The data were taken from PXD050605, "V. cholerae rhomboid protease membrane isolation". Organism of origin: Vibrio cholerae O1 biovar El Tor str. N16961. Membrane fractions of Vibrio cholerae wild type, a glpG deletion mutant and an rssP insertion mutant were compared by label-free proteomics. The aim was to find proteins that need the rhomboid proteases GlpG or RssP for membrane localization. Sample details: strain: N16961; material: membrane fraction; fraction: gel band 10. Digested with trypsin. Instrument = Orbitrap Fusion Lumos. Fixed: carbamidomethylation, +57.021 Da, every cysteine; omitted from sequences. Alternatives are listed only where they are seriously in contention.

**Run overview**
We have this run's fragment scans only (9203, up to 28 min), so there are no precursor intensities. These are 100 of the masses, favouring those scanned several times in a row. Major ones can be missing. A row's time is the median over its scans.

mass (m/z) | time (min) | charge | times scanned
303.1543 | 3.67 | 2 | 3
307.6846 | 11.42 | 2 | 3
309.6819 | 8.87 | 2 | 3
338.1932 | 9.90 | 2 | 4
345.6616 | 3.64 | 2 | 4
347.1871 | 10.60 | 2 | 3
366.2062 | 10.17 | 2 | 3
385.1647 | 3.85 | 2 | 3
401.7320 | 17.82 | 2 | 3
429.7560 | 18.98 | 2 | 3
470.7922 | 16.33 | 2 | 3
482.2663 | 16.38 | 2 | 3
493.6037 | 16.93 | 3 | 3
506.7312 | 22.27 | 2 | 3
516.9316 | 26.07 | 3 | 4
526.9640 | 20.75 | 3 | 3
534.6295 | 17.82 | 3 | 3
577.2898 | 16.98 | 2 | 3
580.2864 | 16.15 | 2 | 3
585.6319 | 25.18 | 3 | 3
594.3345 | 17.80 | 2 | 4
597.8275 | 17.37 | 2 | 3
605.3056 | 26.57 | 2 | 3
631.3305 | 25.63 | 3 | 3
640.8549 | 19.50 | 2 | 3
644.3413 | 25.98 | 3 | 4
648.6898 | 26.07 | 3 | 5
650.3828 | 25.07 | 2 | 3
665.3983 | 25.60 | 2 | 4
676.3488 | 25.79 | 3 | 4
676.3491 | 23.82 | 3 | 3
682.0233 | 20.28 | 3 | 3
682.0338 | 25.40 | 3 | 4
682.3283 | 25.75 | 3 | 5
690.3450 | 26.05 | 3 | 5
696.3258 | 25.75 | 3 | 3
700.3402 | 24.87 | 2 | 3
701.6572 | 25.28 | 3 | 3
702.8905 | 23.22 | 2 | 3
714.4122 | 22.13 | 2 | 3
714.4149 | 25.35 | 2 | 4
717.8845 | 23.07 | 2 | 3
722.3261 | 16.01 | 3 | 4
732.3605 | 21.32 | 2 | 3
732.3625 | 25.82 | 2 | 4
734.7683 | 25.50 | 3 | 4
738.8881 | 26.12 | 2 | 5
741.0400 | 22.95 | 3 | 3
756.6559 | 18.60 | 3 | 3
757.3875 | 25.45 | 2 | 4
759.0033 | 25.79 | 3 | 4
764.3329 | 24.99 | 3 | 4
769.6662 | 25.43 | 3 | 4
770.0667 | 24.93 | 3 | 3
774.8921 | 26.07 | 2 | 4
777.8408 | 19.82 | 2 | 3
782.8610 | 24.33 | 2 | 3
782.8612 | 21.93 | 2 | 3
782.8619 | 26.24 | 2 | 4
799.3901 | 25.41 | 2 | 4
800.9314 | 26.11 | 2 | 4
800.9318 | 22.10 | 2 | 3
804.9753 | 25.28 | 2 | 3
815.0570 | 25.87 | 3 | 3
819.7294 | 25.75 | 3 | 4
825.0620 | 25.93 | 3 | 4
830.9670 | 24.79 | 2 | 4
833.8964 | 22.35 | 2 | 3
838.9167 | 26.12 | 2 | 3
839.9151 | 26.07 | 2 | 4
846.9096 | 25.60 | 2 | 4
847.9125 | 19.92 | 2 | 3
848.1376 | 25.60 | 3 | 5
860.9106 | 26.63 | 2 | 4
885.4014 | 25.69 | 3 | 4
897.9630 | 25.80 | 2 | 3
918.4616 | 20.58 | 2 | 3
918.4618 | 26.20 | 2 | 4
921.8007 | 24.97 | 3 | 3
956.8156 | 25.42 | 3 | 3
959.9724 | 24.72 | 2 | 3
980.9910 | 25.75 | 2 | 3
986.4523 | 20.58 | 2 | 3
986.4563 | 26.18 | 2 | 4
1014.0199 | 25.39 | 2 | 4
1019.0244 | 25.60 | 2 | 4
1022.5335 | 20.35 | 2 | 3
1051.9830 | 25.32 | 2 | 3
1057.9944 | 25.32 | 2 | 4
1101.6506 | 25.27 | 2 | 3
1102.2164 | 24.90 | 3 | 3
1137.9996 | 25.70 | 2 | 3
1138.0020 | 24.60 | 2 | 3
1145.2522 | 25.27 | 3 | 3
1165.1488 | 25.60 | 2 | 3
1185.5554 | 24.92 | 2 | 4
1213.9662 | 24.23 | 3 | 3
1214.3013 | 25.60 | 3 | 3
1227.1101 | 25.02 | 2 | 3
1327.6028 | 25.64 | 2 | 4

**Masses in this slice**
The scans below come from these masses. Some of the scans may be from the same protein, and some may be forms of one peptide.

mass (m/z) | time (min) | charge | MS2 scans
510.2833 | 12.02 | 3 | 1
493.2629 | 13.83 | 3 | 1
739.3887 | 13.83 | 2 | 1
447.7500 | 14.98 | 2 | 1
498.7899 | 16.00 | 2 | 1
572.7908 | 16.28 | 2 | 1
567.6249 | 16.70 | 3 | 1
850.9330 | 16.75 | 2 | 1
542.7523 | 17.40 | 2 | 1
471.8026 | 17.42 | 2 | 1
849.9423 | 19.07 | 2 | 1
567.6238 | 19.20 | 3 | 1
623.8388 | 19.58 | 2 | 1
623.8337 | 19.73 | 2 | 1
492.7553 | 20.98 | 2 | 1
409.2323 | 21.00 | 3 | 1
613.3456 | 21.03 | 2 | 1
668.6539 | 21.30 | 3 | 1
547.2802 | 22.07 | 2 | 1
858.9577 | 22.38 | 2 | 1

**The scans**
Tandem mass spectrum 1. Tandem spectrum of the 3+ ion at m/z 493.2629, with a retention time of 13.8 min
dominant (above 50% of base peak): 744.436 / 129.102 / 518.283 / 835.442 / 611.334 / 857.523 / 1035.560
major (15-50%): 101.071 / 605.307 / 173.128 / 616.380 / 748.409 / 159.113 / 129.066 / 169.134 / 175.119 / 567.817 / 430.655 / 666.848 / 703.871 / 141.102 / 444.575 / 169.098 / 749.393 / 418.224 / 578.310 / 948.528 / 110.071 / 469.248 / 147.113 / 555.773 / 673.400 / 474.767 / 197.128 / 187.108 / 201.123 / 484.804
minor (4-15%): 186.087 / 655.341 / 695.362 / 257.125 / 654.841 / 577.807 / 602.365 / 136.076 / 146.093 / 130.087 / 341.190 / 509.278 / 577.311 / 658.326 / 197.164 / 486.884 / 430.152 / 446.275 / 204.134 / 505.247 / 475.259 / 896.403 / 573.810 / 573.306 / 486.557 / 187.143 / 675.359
Match: AGQSVSLSGQRPYK, confident, 99%
Peak labels: {"a2+": 101.071, "b2+": 129.066, "y1-H2O+": 129.102, "y1-NH3+": 130.087, "immonium Y": 136.076, "y1+": 147.113, "b3+": 257.125, "y7++": 418.224, "y8++": 474.767, "y9-H2O++": 509.278, "y9++": 518.283, "y10++": 567.817, "y11++": 611.334, "y12-NH3++": 666.848, "y12++": 675.359, "y13-NH3++": 695.362, "y13++": 703.871, "y6+": 748.409, "y7+": 835.442, "y8+": 948.528, "y9+": 1035.560}

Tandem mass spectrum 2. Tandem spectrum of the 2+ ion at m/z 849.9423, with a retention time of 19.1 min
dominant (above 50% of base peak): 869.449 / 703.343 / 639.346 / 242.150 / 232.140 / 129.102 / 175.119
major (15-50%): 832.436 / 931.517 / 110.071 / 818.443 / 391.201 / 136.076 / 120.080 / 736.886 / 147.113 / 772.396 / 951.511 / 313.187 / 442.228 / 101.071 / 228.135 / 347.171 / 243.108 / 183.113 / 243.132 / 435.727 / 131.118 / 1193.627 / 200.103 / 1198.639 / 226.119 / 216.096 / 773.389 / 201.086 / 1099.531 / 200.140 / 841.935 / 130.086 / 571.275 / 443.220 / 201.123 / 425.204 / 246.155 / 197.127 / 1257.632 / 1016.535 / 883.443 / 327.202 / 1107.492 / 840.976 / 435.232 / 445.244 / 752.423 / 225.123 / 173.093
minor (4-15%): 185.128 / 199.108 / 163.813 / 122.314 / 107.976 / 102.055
Match: LQAELEGAALPQSPM[Oxidation]K, probable, 90%
Peak labels: {"immonium Q": 101.071, "immonium E": 102.055, "y1-H2O+": 129.102, "y1-NH3+": 130.086, "y1+": 147.113, "GAA internal": 200.103, "b2-NH3+": 225.123, "b2+": 242.150, "b3+": 313.187, "y3-CH4SO+": 327.202, "y3+": 391.201, "b4-NH3+": 425.204, "y8-H2O++": 435.232, "y8-NH3++": 435.727, "b4+": 442.228, "y6-CH4SO+": 639.346, "y6+": 703.343, "y8-H2O+": 869.449, "b9+": 883.443, "y12+": 1257.632}

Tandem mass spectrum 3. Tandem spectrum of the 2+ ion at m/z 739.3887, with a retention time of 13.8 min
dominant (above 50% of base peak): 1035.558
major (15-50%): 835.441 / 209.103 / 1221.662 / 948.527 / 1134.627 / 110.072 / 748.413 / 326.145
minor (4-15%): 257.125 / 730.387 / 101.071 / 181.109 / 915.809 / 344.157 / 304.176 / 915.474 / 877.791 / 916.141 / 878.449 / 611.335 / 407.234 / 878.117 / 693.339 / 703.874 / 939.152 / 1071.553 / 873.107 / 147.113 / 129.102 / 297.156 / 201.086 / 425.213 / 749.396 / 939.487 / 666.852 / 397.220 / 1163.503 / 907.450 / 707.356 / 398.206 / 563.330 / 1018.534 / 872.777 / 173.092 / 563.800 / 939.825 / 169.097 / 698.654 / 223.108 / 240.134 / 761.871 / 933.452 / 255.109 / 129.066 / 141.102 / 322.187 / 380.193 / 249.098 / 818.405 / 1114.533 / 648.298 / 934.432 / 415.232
Same neutral mass as scan 1, at another charge and at about the same time. The peaks in common include scan 1's b3+, y1+, y6+, y7+, y8+, y9+, y11++ and y13++.
Match: AGQSVSLSGQRPYK, confident, 99%
Peak labels: {"a2+": 101.071, "b2+": 129.066, "y1-H2O+": 129.102, "y1+": 147.113, "b3+": 257.125, "b4-H2O+": 326.145, "b4+": 344.157, "y3+": 407.234, "b5-H2O+": 425.213, "y4+": 563.330, "y11++": 611.335, "y12-NH3++": 666.852, "y13++": 703.874, "y6+": 748.413, "y7+": 835.441, "y8+": 948.527, "y9-NH3+": 1018.534, "y9+": 1035.558, "b11+": 1071.553, "y10+": 1134.627, "y11+": 1221.662}

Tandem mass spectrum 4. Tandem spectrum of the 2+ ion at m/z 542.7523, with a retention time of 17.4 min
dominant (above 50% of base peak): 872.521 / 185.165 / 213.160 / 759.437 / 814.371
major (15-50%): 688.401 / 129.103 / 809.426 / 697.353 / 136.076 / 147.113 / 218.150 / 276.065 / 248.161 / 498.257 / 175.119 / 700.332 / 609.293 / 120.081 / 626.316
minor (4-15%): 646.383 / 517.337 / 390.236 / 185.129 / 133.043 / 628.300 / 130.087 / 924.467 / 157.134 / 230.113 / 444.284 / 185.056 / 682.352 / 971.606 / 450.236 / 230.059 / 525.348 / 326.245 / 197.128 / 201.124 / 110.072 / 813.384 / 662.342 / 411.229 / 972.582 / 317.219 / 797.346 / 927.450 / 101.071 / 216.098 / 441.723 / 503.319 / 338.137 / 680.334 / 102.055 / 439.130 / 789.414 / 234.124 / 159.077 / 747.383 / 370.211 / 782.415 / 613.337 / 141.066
Match: CDYESLVAK, confident, 99%
Peak labels: {"immonium E": 102.055, "y1-H2O+": 129.103, "y1-NH3+": 130.087, "a1+": 133.043, "immonium Y": 136.076, "y1+": 147.113, "y2-NH3+": 201.124, "y2+": 218.150, "b2+": 276.065, "y3+": 317.219, "b3+": 439.130, "y5+": 517.337, "y6+": 646.383, "y8+": 924.467}
Apparently also in the isolation window: IVIAGQITAAK, charge 2, m/z 542.84; its peaks: b2+ 213.160, b3+ 326.245, y4+ 390.236, y5+ 503.319, y7+ 688.401, y8+ 759.437, y9+ 872.521

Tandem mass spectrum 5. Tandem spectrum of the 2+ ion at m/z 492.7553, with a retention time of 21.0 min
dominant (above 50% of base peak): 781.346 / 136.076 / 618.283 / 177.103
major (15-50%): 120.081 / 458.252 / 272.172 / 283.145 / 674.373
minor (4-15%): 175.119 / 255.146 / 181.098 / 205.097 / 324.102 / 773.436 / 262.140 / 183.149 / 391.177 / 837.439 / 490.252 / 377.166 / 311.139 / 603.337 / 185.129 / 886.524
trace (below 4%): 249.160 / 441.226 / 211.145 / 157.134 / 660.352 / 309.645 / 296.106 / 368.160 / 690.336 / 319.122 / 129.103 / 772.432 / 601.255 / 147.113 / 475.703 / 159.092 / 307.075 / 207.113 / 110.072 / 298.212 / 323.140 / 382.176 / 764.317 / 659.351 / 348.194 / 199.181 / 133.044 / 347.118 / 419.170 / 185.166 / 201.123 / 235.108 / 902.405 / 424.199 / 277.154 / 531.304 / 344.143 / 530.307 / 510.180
Match: FYALLDDK, confident, 99%
Peak labels: {"immonium F": 120.081, "y1-H2O+": 129.103, "immonium Y": 136.076, "y1+": 147.113, "y2+": 262.140, "a2+": 283.145, "ALL internal": 298.212, "b2+": 311.139, "YAL internal": 348.194, "y3+": 377.166, "b3+": 382.176, "y4+": 490.252, "y5+": 603.337, "y6+": 674.373, "y7+": 837.439}
Apparently also in the isolation window: GFYCWPR, charge 2, m/z 493.22; its peaks: y1+ 175.119, b2+ 205.097, y2+ 272.172, b3+ 368.160, y3+ 458.252, y4+ 618.283, y5+ 781.346

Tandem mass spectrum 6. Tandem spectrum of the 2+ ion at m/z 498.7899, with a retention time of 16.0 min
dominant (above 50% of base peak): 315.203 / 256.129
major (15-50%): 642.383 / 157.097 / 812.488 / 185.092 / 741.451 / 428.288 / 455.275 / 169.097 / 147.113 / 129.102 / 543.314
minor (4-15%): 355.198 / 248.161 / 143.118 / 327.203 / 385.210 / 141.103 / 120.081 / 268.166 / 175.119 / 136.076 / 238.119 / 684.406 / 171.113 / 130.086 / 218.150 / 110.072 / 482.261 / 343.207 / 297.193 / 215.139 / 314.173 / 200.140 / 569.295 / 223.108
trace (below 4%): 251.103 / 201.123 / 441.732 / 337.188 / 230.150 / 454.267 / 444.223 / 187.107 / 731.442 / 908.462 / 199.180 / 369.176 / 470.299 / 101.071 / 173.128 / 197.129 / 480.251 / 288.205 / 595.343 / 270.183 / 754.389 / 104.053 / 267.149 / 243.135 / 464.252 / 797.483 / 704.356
Match: SPAVVDIPAK, confident, 99%
Peak labels: {"y1-H2O+": 129.102, "y1-NH3+": 130.086, "PA-CO internal": 141.103, "AV-CO internal": 143.118, "y1+": 147.113, "a2+": 157.097, "PA internal": 169.097, "AV internal": 171.113, "b2+": 185.092, "y2-H2O+": 200.140, "y2-NH3+": 201.123, "y2+": 218.150, "b3-H2O+": 238.119, "b3+": 256.129, "PAV internal": 268.166, "AVV internal": 270.183, "y3-H2O+": 297.193, "VVD internal": 314.173, "y3+": 315.203, "a4+": 327.203, "b4-H2O+": 337.188, "b4+": 355.198, "AVVD internal": 385.210, "y4+": 428.288, "b5+": 454.267, "y9++": 455.275, "PAVVD internal": 482.261, "y5+": 543.314, "b6+": 569.295, "PAVVDI internal": 595.343, "y6+": 642.383, "y7+": 741.451, "y8+": 812.488}

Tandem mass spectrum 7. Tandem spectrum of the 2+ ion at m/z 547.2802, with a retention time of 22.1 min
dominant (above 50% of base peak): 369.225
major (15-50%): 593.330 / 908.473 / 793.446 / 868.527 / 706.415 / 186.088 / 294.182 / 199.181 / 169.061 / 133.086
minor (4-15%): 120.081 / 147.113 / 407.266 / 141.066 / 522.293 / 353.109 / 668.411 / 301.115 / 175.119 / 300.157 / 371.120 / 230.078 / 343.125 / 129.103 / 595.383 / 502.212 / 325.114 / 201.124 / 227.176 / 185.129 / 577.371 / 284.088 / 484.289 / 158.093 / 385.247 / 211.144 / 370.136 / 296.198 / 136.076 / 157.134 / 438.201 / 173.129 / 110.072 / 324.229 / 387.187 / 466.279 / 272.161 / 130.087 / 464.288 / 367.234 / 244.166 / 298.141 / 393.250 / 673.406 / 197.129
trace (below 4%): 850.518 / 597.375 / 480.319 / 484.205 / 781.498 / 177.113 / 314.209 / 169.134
Match: ANDSIADIFK, confident, 99%
Peak labels: {"immonium F": 120.081, "y1-H2O+": 129.103, "y1-NH3+": 130.087, "y1+": 147.113, "IA-CO internal": 157.134, "a2+": 158.093, "b2-NH3+": 169.061, "SI-CO internal": 173.129, "IA internal": 185.129, "b2+": 186.088, "SI internal": 201.124, "ND internal": 230.078, "SIA internal": 272.161, "b3-NH3+": 284.088, "y2+": 294.182, "IAD internal": 300.157, "b3+": 301.115, "b4-H2O+": 370.136, "b4-NH3+": 371.120, "DSIA internal": 387.187, "y3+": 407.266, "b5-NH3+": 484.205, "y4+": 522.293, "y5+": 593.330, "y6+": 706.415, "y7+": 793.446, "y8+": 908.473}

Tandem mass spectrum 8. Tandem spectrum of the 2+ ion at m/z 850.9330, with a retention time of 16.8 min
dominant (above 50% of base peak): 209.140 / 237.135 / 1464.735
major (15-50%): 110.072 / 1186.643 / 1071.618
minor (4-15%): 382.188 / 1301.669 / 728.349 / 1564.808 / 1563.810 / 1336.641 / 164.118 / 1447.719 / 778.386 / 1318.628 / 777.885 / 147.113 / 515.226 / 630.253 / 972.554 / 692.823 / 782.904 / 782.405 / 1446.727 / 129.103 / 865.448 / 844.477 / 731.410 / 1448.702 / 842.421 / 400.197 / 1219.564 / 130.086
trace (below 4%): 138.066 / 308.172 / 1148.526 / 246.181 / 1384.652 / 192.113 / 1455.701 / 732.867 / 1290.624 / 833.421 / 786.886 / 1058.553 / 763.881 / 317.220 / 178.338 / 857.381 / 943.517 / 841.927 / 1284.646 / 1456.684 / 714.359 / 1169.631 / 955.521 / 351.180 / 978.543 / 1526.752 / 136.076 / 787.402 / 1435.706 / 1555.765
Match: HVYDDVQLREEAVK, confident, 99%
Peak labels: {"immonium H": 110.072, "y1-H2O+": 129.103, "y1-NH3+": 130.086, "immonium Y": 136.076, "y1+": 147.113, "a2+": 209.140, "b2+": 237.135, "y2+": 246.181, "y3+": 317.220, "b3-H2O+": 382.188, "b3+": 400.197, "b4+": 515.226, "b5+": 630.253, "b11++": 692.823, "b12++": 728.349, "y6+": 731.410, "y12++": 732.867, "b13++": 777.885, "b13++ isotope": 778.386, "y13++": 782.405, "y13++ isotope": 782.904, "p-H2O++": 841.927, "p-NH3++": 842.421, "b7+": 857.381, "y8-NH3+": 955.521, "y8+": 972.554, "y9+": 1071.618, "y10-NH3+": 1169.631, "y10+": 1186.643, "y11-NH3+": 1284.646, "y11+": 1301.669, "b11+": 1384.652, "y12-H2O+": 1446.727, "y12-NH3+": 1447.719, "b12+": 1455.701, "y12+": 1464.735, "y13+": 1563.810, "y13+ isotope": 1564.808}

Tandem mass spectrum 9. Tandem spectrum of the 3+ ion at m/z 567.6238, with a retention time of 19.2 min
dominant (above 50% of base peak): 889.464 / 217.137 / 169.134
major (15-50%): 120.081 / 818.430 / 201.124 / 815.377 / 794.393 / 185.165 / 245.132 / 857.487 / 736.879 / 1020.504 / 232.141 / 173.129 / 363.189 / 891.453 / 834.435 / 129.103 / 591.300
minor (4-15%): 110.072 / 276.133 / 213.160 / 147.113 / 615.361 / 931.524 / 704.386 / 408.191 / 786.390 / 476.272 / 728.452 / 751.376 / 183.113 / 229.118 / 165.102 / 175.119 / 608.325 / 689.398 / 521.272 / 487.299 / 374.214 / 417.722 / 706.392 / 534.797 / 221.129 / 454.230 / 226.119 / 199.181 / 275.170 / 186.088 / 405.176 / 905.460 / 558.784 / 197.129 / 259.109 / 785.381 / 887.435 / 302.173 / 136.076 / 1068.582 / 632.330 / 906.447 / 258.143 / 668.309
Match: LDGAEFHLETLKDGR, confident, 99%
Peak labels: {"immonium H": 110.072, "immonium F": 120.081, "y1+": 175.119, "a2+": 201.124, "b2+": 229.118, "y2+": 232.141, "a3+": 258.143, "GAEF internal": 405.176, "y9++": 534.797, "y10++": 608.325, "y6+": 689.398, "y13++": 736.879, "y14-H2O++": 785.381, "y14++": 794.393, "y7+": 818.430, "y8+": 931.524, "y9+": 1068.582}

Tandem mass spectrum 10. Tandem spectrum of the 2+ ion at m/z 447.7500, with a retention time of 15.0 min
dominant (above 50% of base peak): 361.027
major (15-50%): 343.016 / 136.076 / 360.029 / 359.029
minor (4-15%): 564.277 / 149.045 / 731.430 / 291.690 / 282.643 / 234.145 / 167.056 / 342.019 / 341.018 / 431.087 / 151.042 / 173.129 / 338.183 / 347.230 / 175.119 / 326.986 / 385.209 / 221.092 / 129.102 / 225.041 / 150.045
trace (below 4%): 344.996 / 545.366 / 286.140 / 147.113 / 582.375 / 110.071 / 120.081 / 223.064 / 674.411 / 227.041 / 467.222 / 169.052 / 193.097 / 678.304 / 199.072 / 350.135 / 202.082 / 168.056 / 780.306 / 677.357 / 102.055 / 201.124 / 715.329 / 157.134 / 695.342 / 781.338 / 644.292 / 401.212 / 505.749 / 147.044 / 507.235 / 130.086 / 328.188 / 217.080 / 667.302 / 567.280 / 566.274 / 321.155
Match: YGEVVISK, confident, 99%
Peak labels: {"immonium E": 102.055, "y1-H2O+": 129.102, "y1-NH3+": 130.086, "immonium Y": 136.076, "y1+": 147.113, "a2+": 193.097, "b2+": 221.092, "y2+": 234.145, "y3+": 347.230, "b3+": 350.135, "y5+": 545.366, "y6+": 674.411, "y7+": 731.430}

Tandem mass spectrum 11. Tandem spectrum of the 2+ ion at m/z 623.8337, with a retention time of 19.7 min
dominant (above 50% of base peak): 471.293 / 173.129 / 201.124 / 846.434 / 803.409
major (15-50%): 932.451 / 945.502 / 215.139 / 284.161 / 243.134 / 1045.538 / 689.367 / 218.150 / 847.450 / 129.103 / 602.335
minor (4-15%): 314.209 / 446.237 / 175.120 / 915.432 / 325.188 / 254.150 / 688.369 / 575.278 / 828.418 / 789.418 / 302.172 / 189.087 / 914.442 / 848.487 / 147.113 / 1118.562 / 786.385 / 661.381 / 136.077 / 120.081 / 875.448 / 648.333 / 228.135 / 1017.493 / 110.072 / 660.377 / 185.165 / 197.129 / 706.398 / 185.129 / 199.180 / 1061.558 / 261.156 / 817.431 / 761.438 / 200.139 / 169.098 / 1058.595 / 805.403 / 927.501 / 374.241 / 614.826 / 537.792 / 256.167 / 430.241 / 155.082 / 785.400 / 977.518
Match: TSIVGTLEGQGGK, confident, 99%
Peak labels: {"y1-H2O+": 129.103, "y1+": 147.113, "b2+": 189.087, "y3+": 261.156, "b3-H2O+": 284.161, "b3+": 302.172, "y5+": 446.237, "y6+": 575.278, "p-H2O++": 614.826, "y7+": 688.369, "y8+": 789.418, "y9-H2O+": 828.418, "y9+": 846.434, "y10+": 945.502, "y11+": 1058.595}
Apparently also in the isolation window: SLLENSMPGVAK, charge 2, m/z 623.33; its peaks: b2+ 201.124, y2+ 218.150, b3+ 314.209, y4+ 374.241, y5+ 471.293, y6+ 602.335, y7+ 689.367, y8+ 803.409, y9+ 932.451, y10+ 1045.538

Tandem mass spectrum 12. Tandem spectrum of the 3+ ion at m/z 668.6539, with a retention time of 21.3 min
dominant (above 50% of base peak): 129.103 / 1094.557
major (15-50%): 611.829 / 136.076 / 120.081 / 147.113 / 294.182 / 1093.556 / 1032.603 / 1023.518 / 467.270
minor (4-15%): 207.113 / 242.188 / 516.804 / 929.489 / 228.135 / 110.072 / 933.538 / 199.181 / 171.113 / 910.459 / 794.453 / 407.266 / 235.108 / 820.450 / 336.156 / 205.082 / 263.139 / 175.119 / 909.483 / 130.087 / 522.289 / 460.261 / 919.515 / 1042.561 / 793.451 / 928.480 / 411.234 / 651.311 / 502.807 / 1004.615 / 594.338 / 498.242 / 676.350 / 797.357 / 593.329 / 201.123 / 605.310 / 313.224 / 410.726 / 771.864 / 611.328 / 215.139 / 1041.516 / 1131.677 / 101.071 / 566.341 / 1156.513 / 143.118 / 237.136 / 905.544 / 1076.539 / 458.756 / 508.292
Match: SFLNPYEENGELIHEGR, probable, 90%
Peak labels: {"immonium H": 110.072, "immonium F": 120.081, "immonium Y": 136.076, "y1+": 175.119, "a2+": 207.113, "b2+": 235.108, "y4+": 498.242, "y5+": 611.328, "y13++": 771.864}

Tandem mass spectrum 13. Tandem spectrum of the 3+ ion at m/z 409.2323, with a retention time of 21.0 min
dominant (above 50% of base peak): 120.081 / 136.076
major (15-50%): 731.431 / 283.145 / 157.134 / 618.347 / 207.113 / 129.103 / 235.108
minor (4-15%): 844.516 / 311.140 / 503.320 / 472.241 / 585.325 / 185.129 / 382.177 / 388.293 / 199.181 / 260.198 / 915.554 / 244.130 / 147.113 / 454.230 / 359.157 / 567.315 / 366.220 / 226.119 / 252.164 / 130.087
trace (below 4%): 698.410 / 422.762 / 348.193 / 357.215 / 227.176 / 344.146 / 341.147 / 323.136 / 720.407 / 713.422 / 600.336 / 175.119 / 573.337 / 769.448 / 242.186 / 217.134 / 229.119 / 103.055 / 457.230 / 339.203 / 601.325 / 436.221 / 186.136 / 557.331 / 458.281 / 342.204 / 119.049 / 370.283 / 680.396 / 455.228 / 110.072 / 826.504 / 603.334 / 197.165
Relative to scan 5, this peptide measures about 241.18 Da heavier. Recurring here: scan 5's b2+, b3+ and y1+. Shifted by that mass: that scan's y2+ to 503.320 (y4+ here), y3+ to 618.347 (y5+ here), y4+ to 731.431 (y6+ here), y5+ to 844.516 (y7+ here), y6+ to 915.554 (y8+ here).
Match: FYALLDDKLK, confident, 99%
Peak labels: {"immonium F": 120.081, "y1-H2O+": 129.103, "y1-NH3+": 130.087, "immonium Y": 136.076, "y1+": 147.113, "AL-CO internal": 157.134, "AL internal": 185.129, "y3-NH3++": 186.136, "LL-CO internal": 199.181, "YA-CO internal": 207.113, "LL internal": 227.176, "LD internal": 229.119, "YA internal": 235.108, "y2-H2O+": 242.186, "DK internal": 244.130, "y4++": 252.164, "y2+": 260.198, "a2+": 283.145, "b2+": 311.140, "LLD internal": 342.204, "LDD internal": 344.146, "YAL internal": 348.193, "y6-H2O++": 357.215, "DDK internal": 359.157, "y6++": 366.220, "y3-H2O+": 370.283, "b3+": 382.177, "y3+": 388.293, "y7++": 422.762, "LLDD internal": 457.230, "y8++": 458.281, "LDDK internal": 472.241, "y4+": 503.320, "y5-H2O+": 600.336, "y5-NH3+": 601.325, "y5+": 618.347, "y6-H2O+": 713.422, "y6+": 731.431, "y7-H2O+": 826.504, "y7+": 844.516, "y8+": 915.554}

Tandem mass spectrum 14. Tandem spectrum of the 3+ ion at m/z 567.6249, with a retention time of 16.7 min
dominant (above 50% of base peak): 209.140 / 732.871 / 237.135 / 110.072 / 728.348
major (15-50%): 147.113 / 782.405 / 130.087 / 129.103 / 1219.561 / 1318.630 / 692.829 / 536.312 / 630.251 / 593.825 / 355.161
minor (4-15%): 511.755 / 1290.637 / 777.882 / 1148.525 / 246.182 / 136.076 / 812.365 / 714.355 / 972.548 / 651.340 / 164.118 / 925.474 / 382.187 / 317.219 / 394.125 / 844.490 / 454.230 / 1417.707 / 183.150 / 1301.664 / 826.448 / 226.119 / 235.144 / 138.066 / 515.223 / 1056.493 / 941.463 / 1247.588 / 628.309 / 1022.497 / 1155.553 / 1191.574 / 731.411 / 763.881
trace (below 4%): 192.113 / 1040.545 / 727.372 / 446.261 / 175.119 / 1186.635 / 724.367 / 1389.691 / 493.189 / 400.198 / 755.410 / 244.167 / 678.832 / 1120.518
The same neutral mass as scan 8, in a different charge state and at about the same time. The peaks in common include scan 8's y2+, y3+, y6+, y8+, y10+, y11+, y12++ and y13++.
Match: HVYDDVQLREEAVK, confident, 99%
Peak labels: {"immonium H": 110.072, "y1-H2O+": 129.103, "y1-NH3+": 130.087, "immonium Y": 136.076, "y1+": 147.113, "a2+": 209.140, "b2+": 237.135, "y2+": 246.182, "y3+": 317.219, "b3-H2O+": 382.187, "YDD internal": 394.125, "b3+": 400.198, "y4+": 446.261, "VYDD internal": 493.189, "b4+": 515.223, "y9++": 536.312, "y10++": 593.825, "b10++": 628.309, "b5+": 630.251, "y11++": 651.340, "b11++": 692.829, "b12++": 728.348, "y6+": 731.411, "y12++": 732.871, "b13++": 777.882, "y13++": 782.405, "y7+": 844.490, "y8+": 972.548, "y10+": 1186.635, "y11+": 1301.664}

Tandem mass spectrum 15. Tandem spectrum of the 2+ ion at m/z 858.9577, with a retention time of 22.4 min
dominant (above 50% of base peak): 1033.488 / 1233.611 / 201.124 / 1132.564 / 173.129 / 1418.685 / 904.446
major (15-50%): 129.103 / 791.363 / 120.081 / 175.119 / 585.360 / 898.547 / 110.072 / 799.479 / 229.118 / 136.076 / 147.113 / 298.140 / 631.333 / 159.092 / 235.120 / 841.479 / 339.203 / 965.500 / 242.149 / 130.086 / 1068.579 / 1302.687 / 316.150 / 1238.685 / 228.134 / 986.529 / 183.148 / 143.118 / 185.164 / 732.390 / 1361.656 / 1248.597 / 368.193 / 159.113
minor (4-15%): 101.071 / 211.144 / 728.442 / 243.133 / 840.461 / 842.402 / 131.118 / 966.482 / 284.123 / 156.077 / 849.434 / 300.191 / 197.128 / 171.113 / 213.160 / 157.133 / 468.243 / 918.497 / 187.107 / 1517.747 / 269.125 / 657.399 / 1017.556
Match: VESVGIDVSVM[Oxidation]PLLDK, confident, 99%
Peak labels: {"y1-H2O+": 129.103, "y1-NH3+": 130.086, "y1+": 147.113, "a2+": 201.124, "b2+": 229.118, "b3-H2O+": 298.140, "b3+": 316.150, "y5+": 585.360, "y6+": 732.390, "y8+": 918.497, "y9+": 1017.556, "b11+": 1132.564, "y12+": 1302.687}

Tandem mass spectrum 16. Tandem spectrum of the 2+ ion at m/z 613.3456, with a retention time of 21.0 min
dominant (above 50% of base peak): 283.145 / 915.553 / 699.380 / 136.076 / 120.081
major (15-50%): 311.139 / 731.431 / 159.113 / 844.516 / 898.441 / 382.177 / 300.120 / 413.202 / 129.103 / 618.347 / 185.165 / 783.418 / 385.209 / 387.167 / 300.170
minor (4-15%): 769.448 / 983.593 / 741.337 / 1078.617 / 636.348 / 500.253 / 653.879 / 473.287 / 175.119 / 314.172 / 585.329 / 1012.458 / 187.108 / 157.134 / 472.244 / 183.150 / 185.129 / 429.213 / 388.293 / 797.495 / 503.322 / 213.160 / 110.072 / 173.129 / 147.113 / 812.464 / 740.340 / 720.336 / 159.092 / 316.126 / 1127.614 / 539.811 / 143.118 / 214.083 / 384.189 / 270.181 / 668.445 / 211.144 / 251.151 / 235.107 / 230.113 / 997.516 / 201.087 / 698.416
Same neutral mass as scan 13, at another charge and at about the same time. Shared peaks include scan 13's b3+, y1+, y3+, y4+, y5+, y6+, y7+ and y8+.
Match: FYALLDDKLK, confident, 99%
Peak labels: {"immonium F": 120.081, "y1-H2O+": 129.103, "immonium Y": 136.076, "y1+": 147.113, "AL-CO internal": 157.134, "AL internal": 185.129, "YA internal": 235.107, "a2+": 283.145, "b2+": 311.139, "b3+": 382.177, "y3+": 388.293, "LDDK internal": 472.244, "y4+": 503.322, "y9++": 539.811, "y5+": 618.347, "y6+": 731.431, "y7+": 844.516, "y8+": 915.553, "y9+": 1078.617}

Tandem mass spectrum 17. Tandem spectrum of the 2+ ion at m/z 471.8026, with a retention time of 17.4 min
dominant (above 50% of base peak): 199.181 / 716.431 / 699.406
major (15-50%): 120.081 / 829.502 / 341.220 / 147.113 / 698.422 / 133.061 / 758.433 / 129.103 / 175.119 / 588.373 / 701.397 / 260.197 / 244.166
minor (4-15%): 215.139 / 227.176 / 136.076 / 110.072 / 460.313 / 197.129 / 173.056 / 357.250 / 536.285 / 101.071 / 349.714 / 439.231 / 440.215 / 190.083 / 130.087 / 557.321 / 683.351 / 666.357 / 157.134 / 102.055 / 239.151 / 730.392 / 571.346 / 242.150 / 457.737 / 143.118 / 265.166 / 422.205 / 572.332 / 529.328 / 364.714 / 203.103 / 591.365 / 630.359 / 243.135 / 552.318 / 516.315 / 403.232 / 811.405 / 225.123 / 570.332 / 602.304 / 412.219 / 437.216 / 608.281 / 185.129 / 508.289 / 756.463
Match: LIQQSILK, confident, 99%
Peak labels: {"immonium Q": 101.071, "y1-H2O+": 129.103, "y1-NH3+": 130.087, "y1+": 147.113, "a2+": 199.181, "b2+": 227.176, "IQ internal": 242.150, "y2+": 260.197, "y6-H2O++": 349.714, "y4+": 460.313, "b5-H2O+": 552.318, "y5-NH3+": 571.346, "y5+": 588.373, "y6-H2O+": 698.422, "y6-NH3+": 699.406, "y6+": 716.431}

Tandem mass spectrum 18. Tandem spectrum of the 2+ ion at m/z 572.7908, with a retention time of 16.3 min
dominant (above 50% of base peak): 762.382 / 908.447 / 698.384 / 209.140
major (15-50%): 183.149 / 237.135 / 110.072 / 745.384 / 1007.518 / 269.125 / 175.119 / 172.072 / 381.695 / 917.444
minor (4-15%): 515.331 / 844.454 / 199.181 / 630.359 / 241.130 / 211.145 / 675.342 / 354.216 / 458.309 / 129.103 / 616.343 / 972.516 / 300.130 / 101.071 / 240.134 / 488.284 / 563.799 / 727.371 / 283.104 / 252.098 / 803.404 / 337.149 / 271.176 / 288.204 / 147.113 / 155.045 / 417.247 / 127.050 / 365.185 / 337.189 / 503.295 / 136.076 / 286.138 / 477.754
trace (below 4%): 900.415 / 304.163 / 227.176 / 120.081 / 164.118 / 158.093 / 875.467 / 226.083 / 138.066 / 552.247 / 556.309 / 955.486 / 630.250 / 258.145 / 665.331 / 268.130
Compared with scan 8, the neutral mass is about 556.28 Da lighter. Shared peaks include that scan's b2+ and b5+. Shifted by that mass: that scan's y6+ to 175.119 (y1+ here), y9+ to 515.331 (y4+ here), y10+ to 630.359 (y5+ here), y11+ to 745.384 (y6+ here), y12+ to 908.447 (y7+ here).
Match: HVYDDVQLR, confident, 99%
Peak labels: {"immonium Q": 101.071, "immonium H": 110.072, "immonium Y": 136.076, "y1-NH3+": 158.093, "y1+": 175.119, "a2+": 209.140, "b2+": 237.135, "y2-NH3+": 271.176, "y2+": 288.204, "y4+": 515.331, "b5+": 630.250, "y5+": 630.359, "y6-H2O+": 727.371, "y6+": 745.384, "y7+": 908.447, "y8+": 1007.518}

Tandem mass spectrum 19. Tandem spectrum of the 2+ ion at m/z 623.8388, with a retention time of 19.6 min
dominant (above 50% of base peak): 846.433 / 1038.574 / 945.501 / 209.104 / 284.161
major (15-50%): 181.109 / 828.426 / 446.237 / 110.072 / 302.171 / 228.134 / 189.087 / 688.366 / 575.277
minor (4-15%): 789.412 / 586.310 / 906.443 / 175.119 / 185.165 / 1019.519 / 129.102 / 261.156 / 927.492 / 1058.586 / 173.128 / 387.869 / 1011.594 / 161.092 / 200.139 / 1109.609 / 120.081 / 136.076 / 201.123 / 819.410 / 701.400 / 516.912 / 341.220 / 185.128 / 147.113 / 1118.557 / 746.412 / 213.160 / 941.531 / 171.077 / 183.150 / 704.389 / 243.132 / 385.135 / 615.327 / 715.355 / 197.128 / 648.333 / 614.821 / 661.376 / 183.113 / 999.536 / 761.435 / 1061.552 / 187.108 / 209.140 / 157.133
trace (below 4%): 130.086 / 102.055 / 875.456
Same precursor as scan 11 and at about the same time. Recurring here: scan 11's y3+, y5+, y6+, y7+, y8+, y9+, y10+ and y11+.
Match: TSIVGTLEGQGGK, probable, 90%
Peak labels: {"immonium E": 102.055, "y1-H2O+": 129.102, "y1-NH3+": 130.086, "y1+": 147.113, "a2+": 161.092, "b2-H2O+": 171.077, "SI-CO internal": 173.128, "SI-H2O internal": 183.113, "IV-CO internal": 185.165, "y2-NH3+": 187.108, "b2+": 189.087, "SI internal": 201.123, "IV internal": 213.160, "LE internal": 243.132, "y3+": 261.156, "b3-H2O+": 284.161, "b3+": 302.171, "y5+": 446.237, "y6+": 575.277, "p-NH3++": 615.327, "y7+": 688.366, "y8+": 789.412, "y9-H2O+": 828.426, "y9+": 846.433, "y10-H2O+": 927.492, "y10+": 945.501, "y11+": 1058.586}

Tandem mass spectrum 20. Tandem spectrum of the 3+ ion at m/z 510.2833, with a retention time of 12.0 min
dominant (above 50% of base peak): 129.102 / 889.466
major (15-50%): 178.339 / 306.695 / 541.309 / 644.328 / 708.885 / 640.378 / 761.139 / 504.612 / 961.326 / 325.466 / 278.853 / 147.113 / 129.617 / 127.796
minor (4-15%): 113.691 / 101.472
Match: IKGQNVEEADAVKK, probable, 90%
Peak labels: {"y1-H2O+": 129.102, "y1+": 147.113, "p-NH3+++": 504.612, "b5+": 541.309, "b6+": 640.378, "y12++": 644.328, "y8+": 889.466}

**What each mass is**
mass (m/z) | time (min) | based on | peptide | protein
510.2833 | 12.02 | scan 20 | IKGQNVEEADAVKK | AsmA protein (Q9KT66)
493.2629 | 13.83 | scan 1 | AGQSVSLSGQRPYK | HTH cro/C1-type domain-containing protein (Q9KTX2)
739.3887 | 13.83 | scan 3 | AGQSVSLSGQRPYK | HTH cro/C1-type domain-containing protein (Q9KTX2)
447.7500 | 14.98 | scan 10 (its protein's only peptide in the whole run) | YGEVVISK | VC_A0395 (rests on one peptide)
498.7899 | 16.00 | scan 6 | SPAVVDIPAK | Lipoprotein (Q9KM33)
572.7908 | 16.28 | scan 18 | HVYDDVQLR | Anaerobic ribonucleoside-triphosphate reductase (Q9KM77)
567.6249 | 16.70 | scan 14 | HVYDDVQLREEAVK | Anaerobic ribonucleoside-triphosphate reductase (Q9KM77)
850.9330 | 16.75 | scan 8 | HVYDDVQLREEAVK | Anaerobic ribonucleoside-triphosphate reductase (Q9KM77)
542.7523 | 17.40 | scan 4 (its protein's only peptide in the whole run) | CDYESLVAK | DUF3024 domain-containing protein (Q9KLE0) (rests on one peptide)
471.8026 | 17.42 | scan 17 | LIQQSILK | Anaerobic ribonucleoside-triphosphate reductase (Q9KM77)
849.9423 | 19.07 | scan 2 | LQAELEGAALPQSPM[Oxidation]K | AsmA protein (Q9KT66)
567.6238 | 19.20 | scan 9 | LDGAEFHLETLKDGR | AsmA protein (Q9KT66)
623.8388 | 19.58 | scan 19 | TSIVGTLEGQGGK | AsmA protein (Q9KT66)
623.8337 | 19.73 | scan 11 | TSIVGTLEGQGGK | AsmA protein (Q9KT66)
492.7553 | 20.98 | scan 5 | FYALLDDK | Anaerobic ribonucleoside-triphosphate reductase (Q9KM77)
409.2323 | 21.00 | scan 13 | FYALLDDKLK | Anaerobic ribonucleoside-triphosphate reductase (Q9KM77)
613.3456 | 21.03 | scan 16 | FYALLDDKLK | Anaerobic ribonucleoside-triphosphate reductase (Q9KM77)
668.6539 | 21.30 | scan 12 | SFLNPYEENGELIHEGR | Anaerobic ribonucleoside-triphosphate reductase (Q9KM77)
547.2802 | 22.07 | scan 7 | ANDSIADIFK | Anaerobic ribonucleoside-triphosphate reductase (Q9KM77)
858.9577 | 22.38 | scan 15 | VESVGIDVSVM[Oxidation]PLLDK | AsmA protein (Q9KT66)

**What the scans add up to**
- Scans 2, 9, 11, 15, 19 and 20: 5 peptides of AsmA protein (VC_1039, Q9KT66). These scans cover residues 84-99, 108-122, 307-322, 560-573 and 623-635 of its 703 residues.
- Scans 5, 7, 8, 12, 13, 14, 16, 17 and 18: 7 peptides of Anaerobic ribonucleoside-triphosphate reductase (VC_A0511, Q9KM77). These scans cover residues 305-312, 386-402, 426-435, 471-480 and 506-519 of its 706 residues.